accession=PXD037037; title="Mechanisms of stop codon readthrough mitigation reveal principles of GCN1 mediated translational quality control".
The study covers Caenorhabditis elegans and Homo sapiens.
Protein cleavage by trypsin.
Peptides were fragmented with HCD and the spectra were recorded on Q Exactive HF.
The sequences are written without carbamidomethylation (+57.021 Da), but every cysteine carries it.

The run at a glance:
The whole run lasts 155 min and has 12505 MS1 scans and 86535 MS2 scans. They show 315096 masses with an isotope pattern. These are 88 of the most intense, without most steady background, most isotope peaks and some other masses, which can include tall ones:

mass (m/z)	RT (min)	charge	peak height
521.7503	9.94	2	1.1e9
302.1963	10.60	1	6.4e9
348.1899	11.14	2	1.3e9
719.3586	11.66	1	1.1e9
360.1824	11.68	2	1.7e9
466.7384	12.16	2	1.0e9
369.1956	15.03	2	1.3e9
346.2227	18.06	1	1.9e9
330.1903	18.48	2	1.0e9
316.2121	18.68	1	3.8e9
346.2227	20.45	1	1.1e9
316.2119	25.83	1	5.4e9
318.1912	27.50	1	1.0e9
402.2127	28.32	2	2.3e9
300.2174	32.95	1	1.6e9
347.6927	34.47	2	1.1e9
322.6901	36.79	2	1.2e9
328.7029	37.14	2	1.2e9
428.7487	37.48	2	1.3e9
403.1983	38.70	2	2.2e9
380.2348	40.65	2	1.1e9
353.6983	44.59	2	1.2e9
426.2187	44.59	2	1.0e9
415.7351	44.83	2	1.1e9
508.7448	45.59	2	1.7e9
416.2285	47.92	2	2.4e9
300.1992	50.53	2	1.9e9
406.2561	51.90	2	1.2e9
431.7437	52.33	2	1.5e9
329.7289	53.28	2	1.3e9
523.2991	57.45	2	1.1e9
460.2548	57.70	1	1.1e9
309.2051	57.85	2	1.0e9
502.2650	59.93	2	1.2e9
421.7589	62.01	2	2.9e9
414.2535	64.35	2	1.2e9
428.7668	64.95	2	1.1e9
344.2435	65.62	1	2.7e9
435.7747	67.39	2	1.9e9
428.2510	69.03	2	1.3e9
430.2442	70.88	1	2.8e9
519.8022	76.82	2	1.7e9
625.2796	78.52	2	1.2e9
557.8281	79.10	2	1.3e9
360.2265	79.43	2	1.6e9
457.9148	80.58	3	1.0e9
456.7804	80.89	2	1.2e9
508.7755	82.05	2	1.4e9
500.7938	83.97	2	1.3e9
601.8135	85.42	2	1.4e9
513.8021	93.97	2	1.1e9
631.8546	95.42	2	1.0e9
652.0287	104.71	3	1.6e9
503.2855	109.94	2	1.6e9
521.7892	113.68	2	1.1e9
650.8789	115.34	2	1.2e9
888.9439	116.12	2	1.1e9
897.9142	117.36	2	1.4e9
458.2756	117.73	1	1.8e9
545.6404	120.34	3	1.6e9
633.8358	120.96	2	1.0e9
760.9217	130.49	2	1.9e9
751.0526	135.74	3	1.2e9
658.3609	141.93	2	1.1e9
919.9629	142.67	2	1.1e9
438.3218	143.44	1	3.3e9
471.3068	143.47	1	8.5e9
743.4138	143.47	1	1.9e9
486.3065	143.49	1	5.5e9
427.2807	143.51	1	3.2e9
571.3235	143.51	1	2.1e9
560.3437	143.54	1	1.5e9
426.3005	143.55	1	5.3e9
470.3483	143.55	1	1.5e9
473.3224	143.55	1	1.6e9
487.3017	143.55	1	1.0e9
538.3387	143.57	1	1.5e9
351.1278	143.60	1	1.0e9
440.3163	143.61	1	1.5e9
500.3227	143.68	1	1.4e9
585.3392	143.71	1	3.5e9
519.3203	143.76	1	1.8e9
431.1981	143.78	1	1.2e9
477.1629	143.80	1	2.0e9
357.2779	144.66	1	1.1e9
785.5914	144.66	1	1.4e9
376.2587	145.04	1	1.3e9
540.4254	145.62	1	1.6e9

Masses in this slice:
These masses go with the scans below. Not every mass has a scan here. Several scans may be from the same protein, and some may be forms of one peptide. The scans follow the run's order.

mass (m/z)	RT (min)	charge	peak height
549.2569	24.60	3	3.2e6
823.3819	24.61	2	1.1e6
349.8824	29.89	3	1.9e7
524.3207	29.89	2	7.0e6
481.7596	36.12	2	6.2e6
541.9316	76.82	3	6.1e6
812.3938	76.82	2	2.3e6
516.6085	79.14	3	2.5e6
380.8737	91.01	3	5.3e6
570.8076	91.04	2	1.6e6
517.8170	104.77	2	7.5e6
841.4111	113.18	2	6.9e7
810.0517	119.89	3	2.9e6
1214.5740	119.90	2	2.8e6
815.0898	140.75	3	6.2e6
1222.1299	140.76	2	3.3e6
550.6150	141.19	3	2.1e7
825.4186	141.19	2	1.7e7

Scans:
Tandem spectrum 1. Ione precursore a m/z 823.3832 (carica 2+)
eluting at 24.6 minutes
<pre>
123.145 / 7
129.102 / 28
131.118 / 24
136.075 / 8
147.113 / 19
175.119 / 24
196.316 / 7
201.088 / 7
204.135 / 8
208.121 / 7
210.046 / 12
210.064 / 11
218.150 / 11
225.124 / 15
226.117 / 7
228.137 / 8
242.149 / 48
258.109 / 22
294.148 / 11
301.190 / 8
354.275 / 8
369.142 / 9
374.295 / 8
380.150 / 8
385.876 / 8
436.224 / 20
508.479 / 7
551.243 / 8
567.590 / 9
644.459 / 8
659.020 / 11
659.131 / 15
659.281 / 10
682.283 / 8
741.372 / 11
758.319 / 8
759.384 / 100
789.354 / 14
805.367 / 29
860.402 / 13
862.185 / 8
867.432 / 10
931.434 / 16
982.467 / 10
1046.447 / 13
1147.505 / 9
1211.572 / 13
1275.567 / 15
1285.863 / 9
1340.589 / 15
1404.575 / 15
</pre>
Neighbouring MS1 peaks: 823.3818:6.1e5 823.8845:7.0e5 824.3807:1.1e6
Peaks accounted for:
147.113,y1
218.150,y2
436.224,y4
551.243,y5
789.354,y7
860.402,y8
931.434,y9
1046.447,y10
1147.505,y11
1275.567,y13
242.149,b2
129.102,y1-H2O
301.190,y3-CH4SO
867.432,y9-CH4SO
1211.572,y13-CH4SO
758.319,y15-NH3(2+)
225.124,b2-NH3
258.109,int(EGA)
Proposed peptide: IQEGATDAATHN[Deamidated]AM[Oxidation]AK
Match confidence: 99%
Protein: Probable clathrin heavy chain 1 (chc-1, P34574)

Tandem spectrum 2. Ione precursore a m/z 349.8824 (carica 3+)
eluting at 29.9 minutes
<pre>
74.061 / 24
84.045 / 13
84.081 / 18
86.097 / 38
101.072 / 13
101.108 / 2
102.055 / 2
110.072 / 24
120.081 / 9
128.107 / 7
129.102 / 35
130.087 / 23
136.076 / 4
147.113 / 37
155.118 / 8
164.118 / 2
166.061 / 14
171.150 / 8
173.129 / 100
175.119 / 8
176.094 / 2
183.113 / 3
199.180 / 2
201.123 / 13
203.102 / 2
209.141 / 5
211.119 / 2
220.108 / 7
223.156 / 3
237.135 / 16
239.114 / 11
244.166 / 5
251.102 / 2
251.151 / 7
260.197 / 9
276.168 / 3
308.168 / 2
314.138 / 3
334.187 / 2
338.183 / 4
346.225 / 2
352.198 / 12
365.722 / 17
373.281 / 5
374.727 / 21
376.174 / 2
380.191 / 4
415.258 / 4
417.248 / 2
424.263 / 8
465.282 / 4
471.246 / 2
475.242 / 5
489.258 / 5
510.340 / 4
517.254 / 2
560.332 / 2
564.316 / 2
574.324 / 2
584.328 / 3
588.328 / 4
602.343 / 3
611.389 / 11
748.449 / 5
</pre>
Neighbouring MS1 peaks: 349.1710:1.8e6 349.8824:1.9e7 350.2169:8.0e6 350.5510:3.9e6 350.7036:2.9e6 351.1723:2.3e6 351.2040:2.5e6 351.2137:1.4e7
Peaks accounted for:
147.113,y1
74.061,y1(2+)
260.197,y2
373.281,y3
510.340,y4
611.389,y5
748.449,y6
374.727,y6(2+)
424.263,y7(2+)
201.123,b2
338.183,b6(2+)
129.102,y1-H2O
130.087,y1-NH3
365.722,y6-H2O(2+)
415.258,y7-H2O(2+)
465.282,y8-NH3(2+)
183.113,b2-H2O
173.129,a2
209.141,int(VH-CO)
211.119,int(HT-CO)
223.156,int(HL-CO)
237.135,int(VH)
239.114,int(HT)
251.151,int(HL)
334.187,int(THL-H2O)
352.198,int(THL)
376.174,int(HTH)
475.242,int(VHTH)
489.258,int(HTHL)
84.081,immonium K-NH3
86.097,immonium L/I
101.108,immonium K
110.072,immonium H
Proposed peptide: TVVHTHLLK
Match confidence: 99%
Protein: Probable clathrin heavy chain 1 (chc-1, P34574)

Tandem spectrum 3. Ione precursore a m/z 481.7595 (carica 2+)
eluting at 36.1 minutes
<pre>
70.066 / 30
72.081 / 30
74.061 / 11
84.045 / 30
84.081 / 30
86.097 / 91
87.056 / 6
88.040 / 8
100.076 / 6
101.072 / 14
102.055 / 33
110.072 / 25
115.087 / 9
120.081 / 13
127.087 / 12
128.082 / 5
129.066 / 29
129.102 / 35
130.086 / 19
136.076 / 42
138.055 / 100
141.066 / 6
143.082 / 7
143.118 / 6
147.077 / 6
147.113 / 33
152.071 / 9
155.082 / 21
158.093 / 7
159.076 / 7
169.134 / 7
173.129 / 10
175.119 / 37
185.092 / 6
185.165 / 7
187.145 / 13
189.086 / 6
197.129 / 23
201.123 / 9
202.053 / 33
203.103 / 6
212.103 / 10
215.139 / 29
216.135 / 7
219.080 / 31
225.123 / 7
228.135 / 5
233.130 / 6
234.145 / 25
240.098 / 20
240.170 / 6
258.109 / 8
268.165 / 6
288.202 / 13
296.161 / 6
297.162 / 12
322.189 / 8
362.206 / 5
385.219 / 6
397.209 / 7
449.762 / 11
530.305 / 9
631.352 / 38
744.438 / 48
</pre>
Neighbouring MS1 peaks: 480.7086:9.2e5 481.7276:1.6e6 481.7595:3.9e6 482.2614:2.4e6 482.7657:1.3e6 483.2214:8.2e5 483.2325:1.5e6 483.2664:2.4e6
Peaks accounted for:
175.119,y1
288.202,y2
530.305,y4
631.352,y5
744.438,y6
219.080,b2
158.093,y1-NH3
385.219,y3-NH3
155.082,b2-CH4SO
268.165,b3-CH4SO
449.762,precursor-CH4SO(2+)
74.061,immonium T
84.045,immonium Q-NH3
86.097,immonium L/I
87.056,immonium N
101.072,immonium Q
Proposed peptide: AM[Oxidation]LTQNIR
Match confidence: 99%
Protein: Probable clathrin heavy chain 1 (chc-1, P34574)

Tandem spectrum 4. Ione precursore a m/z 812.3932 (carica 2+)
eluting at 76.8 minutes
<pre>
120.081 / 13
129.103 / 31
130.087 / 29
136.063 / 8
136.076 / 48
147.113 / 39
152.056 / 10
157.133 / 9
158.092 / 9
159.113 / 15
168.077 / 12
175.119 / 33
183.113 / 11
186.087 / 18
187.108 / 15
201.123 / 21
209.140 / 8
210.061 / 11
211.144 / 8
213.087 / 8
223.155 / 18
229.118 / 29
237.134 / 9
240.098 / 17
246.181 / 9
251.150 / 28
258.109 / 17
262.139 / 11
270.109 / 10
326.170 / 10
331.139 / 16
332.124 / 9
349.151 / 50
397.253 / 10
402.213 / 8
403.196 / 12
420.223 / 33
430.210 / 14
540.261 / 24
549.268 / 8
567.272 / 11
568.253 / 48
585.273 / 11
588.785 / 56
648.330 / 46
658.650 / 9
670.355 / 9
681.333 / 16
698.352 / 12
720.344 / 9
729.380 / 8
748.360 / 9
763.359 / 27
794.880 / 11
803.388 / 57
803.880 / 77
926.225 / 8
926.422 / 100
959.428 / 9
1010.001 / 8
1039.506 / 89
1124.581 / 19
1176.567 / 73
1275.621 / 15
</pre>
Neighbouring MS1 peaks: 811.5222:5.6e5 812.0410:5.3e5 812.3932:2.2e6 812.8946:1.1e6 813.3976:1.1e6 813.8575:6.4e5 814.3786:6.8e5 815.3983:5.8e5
Peaks accounted for:
175.119,y1
420.223,y4
549.268,y5
648.330,y6
763.359,y7
926.422,y8
1039.506,y9
1176.567,y10
588.785,y10(2+)
1275.621,y11
748.360,y13(2+)
186.087,b2
349.151,b3
585.273,b5
402.213,y4-H2O
403.196,y4-NH3
168.077,b2-H2O
331.139,b3-H2O
332.124,b3-NH3
430.210,b4-H2O
567.272,b5-H2O
568.253,b5-NH3
681.333,b6-NH3
959.428,b8-NH3
158.092,a2
803.388,precursor-H2O(2+)
803.880,precursor-NH3(2+)
201.123,int(VE-CO)
209.140,int(VH-CO)
223.155,int(HL-CO)
229.118,int(VE)
237.134,int(VH)
251.150,int(HL)
136.076,immonium Y
Proposed peptide: QGYVHLYDVESGTR
Match confidence: 99%
Protein: Probable clathrin heavy chain 1 (chc-1, P34574)

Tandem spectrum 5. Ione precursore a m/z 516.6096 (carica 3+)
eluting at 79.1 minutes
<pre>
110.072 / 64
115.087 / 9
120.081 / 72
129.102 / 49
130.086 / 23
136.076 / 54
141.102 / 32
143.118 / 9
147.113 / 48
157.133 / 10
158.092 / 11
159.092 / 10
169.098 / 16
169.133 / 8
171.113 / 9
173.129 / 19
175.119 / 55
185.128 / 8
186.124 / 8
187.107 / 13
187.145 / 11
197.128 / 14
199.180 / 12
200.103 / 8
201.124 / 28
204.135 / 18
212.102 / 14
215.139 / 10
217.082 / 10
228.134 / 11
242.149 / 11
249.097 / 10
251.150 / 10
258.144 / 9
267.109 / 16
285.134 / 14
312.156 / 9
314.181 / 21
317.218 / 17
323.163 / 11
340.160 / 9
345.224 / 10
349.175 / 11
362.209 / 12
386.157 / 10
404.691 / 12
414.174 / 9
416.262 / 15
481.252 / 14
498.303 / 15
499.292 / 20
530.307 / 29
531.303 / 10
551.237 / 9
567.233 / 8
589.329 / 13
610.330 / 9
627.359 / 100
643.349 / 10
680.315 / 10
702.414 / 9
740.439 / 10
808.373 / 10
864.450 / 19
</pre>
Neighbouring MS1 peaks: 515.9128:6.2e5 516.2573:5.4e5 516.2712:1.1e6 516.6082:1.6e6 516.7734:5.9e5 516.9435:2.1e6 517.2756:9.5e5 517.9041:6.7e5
Peaks accounted for:
175.119,y1
345.224,y3
416.262,y4
530.307,y5
627.359,y6
314.181,y6(2+)
740.439,y7
285.134,b2
414.174,b3
567.233,b4
680.315,b5
808.373,b6
404.691,b6(2+)
158.092,y1-NH3
610.330,y6-NH3
362.209,y7-NH3(2+)
143.118,int(GI-CO)
171.113,int(GI)
212.102,int(PN)
242.149,int(LQ)
249.097,int(HE-H2O)
267.109,int(HE)
340.160,int(PNAG)
110.072,immonium H
120.081,immonium F
Proposed peptide: FHEH[Oxidation]LQLPNAGIR
Match confidence: 70%
Protein: Probable clathrin heavy chain 1 (chc-1, P34574), if the peptide is right

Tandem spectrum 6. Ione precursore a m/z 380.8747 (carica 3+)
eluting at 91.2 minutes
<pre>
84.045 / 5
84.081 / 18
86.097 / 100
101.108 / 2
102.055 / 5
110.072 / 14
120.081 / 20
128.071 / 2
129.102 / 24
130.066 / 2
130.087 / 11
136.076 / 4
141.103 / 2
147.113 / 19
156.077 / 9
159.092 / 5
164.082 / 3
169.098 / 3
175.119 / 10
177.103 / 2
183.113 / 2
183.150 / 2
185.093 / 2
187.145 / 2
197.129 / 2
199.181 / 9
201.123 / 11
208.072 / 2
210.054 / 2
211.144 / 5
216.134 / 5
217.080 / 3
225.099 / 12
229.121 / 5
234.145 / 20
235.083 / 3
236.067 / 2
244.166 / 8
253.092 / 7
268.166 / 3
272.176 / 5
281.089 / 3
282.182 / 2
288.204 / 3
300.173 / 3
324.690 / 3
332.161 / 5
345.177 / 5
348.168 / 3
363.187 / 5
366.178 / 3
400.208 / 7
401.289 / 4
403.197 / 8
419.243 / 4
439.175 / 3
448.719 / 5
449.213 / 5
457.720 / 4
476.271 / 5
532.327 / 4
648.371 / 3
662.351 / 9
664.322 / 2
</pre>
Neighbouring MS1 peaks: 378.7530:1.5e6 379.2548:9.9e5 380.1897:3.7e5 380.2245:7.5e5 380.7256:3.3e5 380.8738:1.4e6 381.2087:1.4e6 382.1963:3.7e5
Peaks accounted for:
147.113,y1
234.145,y2
363.187,y3
476.271,y4
662.351,y5
400.208,y6(2+)
457.720,y7(2+)
129.102,y1-H2O
130.087,y1-NH3
216.134,y2-H2O
345.177,y3-H2O
448.719,y7-H2O(2+)
449.213,y7-NH3(2+)
199.181,a2
217.080,int(ES)
225.099,int(N[Deamidated]H-CO)
253.092,int(N[Deamidated]H)
272.176,int(WL-CO)
300.173,int(WL)
366.178,int(LN[Deamidated]H)
439.175,int(N[Deamidated]HW)
84.045,immonium E-H2O
84.081,immonium K-NH3
86.097,immonium L/I
101.108,immonium K
102.055,immonium E
110.072,immonium H
159.092,immonium W
Proposed peptide: LLN[Deamidated]HWLESK
Match confidence: 99%
Protein: Probable clathrin heavy chain 1 (chc-1, P34574)

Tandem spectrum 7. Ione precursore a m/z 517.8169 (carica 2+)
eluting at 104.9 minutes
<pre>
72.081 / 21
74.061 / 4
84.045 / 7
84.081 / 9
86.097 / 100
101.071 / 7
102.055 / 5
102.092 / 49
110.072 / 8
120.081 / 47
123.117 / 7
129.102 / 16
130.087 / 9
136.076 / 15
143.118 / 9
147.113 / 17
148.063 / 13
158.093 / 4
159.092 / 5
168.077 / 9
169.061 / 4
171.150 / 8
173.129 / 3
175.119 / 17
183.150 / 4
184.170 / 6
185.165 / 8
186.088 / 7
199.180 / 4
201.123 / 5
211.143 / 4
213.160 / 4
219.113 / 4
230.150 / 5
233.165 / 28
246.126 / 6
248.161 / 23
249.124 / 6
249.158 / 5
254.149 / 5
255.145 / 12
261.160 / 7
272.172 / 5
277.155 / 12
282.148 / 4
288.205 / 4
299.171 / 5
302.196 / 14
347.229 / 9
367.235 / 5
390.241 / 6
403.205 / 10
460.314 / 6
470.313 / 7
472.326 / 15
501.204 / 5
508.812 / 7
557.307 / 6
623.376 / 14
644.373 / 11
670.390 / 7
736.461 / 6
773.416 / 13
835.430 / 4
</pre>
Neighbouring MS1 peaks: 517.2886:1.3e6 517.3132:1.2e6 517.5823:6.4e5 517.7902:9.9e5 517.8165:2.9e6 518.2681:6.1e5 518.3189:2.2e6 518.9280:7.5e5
Peaks accounted for:
147.113,y1
248.161,y2
347.229,y3
460.314,y4
623.376,y5
736.461,y6
186.088,b2
299.171,b3
129.102,y1-H2O
130.087,y1-NH3
230.150,y2-H2O
168.077,b2-H2O
169.061,b2-NH3
282.148,b3-NH3
557.307,b5-H2O
670.390,b6-H2O
101.071,a1
158.093,a2
508.812,precursor-H2O(2+)
173.129,int(VT-CO)
185.165,int(LV-CO)
201.123,int(VT)
213.160,int(LV)
249.158,int(IY-CO)
277.155,int(IY)
390.241,int(IIY)
72.081,immonium V
74.061,immonium T
84.045,immonium Q-NH3
84.081,immonium K-NH3
86.097,immonium L/I
136.076,immonium Y
Proposed peptide: QGIIYLVTK
Match confidence: 99%
Protein: Probable clathrin heavy chain 1 (chc-1, P34574)

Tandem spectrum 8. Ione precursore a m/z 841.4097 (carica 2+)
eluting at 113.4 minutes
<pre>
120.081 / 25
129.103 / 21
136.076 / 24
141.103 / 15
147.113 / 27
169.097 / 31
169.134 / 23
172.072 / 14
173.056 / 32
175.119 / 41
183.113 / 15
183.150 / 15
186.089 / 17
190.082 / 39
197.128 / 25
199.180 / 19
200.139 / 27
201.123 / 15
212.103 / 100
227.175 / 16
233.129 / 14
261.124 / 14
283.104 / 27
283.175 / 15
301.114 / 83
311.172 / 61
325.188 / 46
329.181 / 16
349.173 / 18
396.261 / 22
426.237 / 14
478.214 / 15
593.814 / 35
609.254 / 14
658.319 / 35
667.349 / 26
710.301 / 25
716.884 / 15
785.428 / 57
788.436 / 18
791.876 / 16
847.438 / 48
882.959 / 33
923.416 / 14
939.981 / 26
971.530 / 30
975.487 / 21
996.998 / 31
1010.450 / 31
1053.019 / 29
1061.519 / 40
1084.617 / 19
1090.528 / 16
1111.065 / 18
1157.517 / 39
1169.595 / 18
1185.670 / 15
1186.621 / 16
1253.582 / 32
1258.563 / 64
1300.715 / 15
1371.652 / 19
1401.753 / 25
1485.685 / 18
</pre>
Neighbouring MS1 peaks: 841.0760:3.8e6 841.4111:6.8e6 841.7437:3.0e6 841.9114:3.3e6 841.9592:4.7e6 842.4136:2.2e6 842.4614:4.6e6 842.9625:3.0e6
Peaks accounted for:
147.113,y1
349.173,y3
478.214,y4
609.254,y5
710.301,y6
923.416,y8
1010.450,y9
1157.517,y10
1258.563,y11
1371.652,y12
1485.685,y13
791.876,y14(2+)
197.128,b2
311.172,b3
129.103,y1-H2O
169.134,a2
283.175,a3
325.188,int(PNI)
426.237,int(PNIT)
120.081,immonium F
Proposed peptide: VPNITFSNVTMESDK
Match confidence: 99%
Protein: Probable clathrin heavy chain 1 (chc-1, P34574)
Looks chimeric with: AGTVVYDFAVPEEQR, 2+, precursor 840.92. Ions: y1 175.119, b4 329.181, y5 658.319, y8 975.487, y10 1253.582

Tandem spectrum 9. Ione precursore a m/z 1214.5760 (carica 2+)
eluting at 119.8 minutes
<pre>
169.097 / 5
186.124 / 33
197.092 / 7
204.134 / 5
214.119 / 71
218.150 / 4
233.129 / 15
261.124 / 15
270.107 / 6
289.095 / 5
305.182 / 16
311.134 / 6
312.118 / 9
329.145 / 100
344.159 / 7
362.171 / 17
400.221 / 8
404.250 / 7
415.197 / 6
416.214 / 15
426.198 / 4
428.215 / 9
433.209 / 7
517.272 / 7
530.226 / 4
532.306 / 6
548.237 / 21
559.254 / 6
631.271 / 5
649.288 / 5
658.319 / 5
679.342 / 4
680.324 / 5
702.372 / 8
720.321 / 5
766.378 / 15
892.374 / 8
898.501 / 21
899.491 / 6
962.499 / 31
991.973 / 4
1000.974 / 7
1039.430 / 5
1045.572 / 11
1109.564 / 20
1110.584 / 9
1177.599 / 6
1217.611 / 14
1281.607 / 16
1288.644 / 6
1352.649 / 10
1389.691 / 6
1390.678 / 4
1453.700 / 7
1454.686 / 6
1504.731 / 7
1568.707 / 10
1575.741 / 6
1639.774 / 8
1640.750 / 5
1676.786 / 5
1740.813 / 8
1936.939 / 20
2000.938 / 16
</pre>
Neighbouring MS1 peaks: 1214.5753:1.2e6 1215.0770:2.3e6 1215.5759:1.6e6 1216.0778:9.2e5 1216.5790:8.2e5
Peaks accounted for:
218.150,y2
305.182,y3
404.250,y4
532.306,y5
679.342,y6
766.378,y7
962.499,y9
1109.564,y10
1281.607,y12
1352.649,y13
1453.700,y14
1639.774,y16
1740.813,y17
2000.938,y19
1000.974,y19(2+)
214.119,b2
329.145,b3
428.215,b4
898.501,y9-CH4SO
1045.572,y10-CH4SO
1217.611,y12-CH4SO
1504.731,y15-CH4SO
1936.939,y19-CH4SO
197.092,b2-NH3
311.134,b3-H2O
312.118,b3-NH3
186.124,a2
400.221,a4
233.129,int(PY-CO)
261.124,int(PY)
344.159,int(PYT-H2O)
362.171,int(PYT)
433.209,int(PYTA)
548.237,int(PYTAD)
559.254,int(PVSM[Oxidation]Q)
658.319,int(PVSM[Oxidation]QV)
Proposed peptide: NVDVPYTADTAGDFPVSM[Oxidation]QVSAK
Match confidence: 99%
Protein: Probable clathrin heavy chain 1 (chc-1, P34574)

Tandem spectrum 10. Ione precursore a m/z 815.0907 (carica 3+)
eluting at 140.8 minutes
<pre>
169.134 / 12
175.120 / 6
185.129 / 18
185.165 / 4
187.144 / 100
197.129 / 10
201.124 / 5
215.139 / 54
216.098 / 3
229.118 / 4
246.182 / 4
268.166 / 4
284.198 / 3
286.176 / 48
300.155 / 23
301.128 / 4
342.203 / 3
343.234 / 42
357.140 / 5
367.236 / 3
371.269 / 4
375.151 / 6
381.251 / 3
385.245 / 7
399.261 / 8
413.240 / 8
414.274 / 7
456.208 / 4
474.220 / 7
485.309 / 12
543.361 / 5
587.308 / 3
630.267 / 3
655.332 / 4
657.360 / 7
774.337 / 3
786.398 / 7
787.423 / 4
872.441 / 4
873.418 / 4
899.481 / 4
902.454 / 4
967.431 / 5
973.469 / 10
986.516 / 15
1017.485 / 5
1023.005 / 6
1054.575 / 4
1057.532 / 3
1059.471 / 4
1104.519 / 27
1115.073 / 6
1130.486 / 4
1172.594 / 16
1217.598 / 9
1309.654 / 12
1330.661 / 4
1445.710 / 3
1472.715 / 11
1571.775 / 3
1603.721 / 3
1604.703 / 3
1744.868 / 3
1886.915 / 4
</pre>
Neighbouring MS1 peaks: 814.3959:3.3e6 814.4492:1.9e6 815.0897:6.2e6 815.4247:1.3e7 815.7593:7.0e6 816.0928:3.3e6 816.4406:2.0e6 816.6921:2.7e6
Peaks accounted for:
246.182,y2
343.234,y3
414.274,y4
485.309,y5
657.360,y7
786.398,y8
899.481,y9
986.516,y10
1172.594,y11
1309.654,y12
655.332,y12(2+)
1472.715,y13
1571.775,y14
872.441,y16(2+)
973.469,y18(2+)
1023.005,y19(2+)
1115.073,y21(2+)
215.139,b2
286.176,b3
399.261,b4
197.129,b2-H2O
268.166,b3-H2O
381.251,b4-H2O
187.144,a2
185.129,int(IA)
201.124,int(SI)
284.198,int(ALV)
300.155,int(IEG)
301.128,int(YH)
375.151,int(SDTA)
Proposed peptide: TIALVSDTAVYHWSIEGDAAPVK
Match confidence: 99%
Protein: Probable clathrin heavy chain 1 (chc-1, P34574)

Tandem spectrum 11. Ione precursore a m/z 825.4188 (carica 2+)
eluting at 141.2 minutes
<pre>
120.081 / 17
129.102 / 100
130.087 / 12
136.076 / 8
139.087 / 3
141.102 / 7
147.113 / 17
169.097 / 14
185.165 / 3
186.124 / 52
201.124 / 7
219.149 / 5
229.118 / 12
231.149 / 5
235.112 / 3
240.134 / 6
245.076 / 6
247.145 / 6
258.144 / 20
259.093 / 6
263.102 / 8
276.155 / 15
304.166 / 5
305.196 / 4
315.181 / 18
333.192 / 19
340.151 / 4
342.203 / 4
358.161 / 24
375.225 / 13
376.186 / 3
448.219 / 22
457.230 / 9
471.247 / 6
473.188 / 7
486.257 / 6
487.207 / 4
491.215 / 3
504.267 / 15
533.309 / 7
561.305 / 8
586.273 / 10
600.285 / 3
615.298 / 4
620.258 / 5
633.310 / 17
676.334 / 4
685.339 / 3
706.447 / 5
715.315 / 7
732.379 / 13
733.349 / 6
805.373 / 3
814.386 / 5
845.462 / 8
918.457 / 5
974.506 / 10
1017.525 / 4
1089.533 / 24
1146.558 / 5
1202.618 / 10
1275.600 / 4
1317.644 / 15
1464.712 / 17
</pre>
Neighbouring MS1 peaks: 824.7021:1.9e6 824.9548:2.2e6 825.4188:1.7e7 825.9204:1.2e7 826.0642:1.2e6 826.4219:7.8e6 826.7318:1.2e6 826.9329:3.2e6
Peaks accounted for:
147.113,y1
276.155,y2
375.225,y3
504.267,y4
633.310,y5
732.379,y6
845.462,y7
974.506,y8
1089.533,y9
1202.618,y10
1317.644,y11
1464.712,y12
186.124,b2
333.192,b3
448.219,b4
561.305,b5
676.334,b6
805.373,b7
918.457,b8
1017.525,b9
1146.558,b10
129.102,y1-H2O
130.087,y1-NH3
258.144,y2-H2O
486.257,y4-H2O
615.298,y5-H2O
169.097,b2-NH3
315.181,b3-H2O
305.196,a3
533.309,a5
201.124,int(DI-CO)
229.118,int(DI)
245.076,int(DE)
259.093,int(EE)
263.102,int(FD)
340.151,int(IDE-H2O)
342.203,int(ELV)
358.161,int(IDE)
376.186,int(FDI)
457.230,int(DELV)
471.247,int(IDEL)
473.188,int(DIDE)
487.207,int(EEVE)
491.215,int(FDID)
120.081,immonium F
Proposed peptide: GKFDIDELVEEVEK
Match confidence: 99%
Protein: Probable clathrin heavy chain 1 (chc-1, P34574)

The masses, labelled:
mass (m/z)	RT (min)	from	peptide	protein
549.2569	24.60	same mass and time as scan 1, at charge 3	IQEGATDAATHN[Deamidated]AM[Oxidation]AK	chc-1
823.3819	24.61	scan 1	IQEGATDAATHN[Deamidated]AM[Oxidation]AK	chc-1
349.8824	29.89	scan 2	TVVHTHLLK	chc-1
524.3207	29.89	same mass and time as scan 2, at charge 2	TVVHTHLLK	chc-1
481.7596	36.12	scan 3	AM[Oxidation]LTQNIR	chc-1
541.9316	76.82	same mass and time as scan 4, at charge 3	QGYVHLYDVESGTR	chc-1
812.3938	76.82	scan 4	QGYVHLYDVESGTR	chc-1
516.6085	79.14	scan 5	FHEH[Oxidation]LQLPNAGIR (uncertain)	chc-1, if the peptide is right
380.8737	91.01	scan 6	LLN[Deamidated]HWLESK	chc-1
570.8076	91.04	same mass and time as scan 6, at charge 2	LLN[Deamidated]HWLESK	chc-1
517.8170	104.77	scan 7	QGIIYLVTK	chc-1
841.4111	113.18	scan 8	VPNITFSNVTMESDK	chc-1
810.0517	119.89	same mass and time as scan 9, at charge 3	NVDVPYTADTAGDFPVSM[Oxidation]QVSAK	chc-1
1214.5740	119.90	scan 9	NVDVPYTADTAGDFPVSM[Oxidation]QVSAK	chc-1
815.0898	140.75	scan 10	TIALVSDTAVYHWSIEGDAAPVK	chc-1
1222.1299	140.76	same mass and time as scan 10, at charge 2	TIALVSDTAVYHWSIEGDAAPVK	chc-1
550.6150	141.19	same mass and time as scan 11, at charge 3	GKFDIDELVEEVEK	chc-1
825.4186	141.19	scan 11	GKFDIDELVEEVEK	chc-1

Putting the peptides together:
- Scans 1, 2, 3, 4, 6, 7, 8, 9, 10 and 11: 10 peptides of Probable clathrin heavy chain 1 (chc-1, P34574). These scans cover residues 20-34, 116-138, 245-290, 641-649, 671-678, 840-853 and 859-883 of its 1681 residues. Scan 5 may belong here too.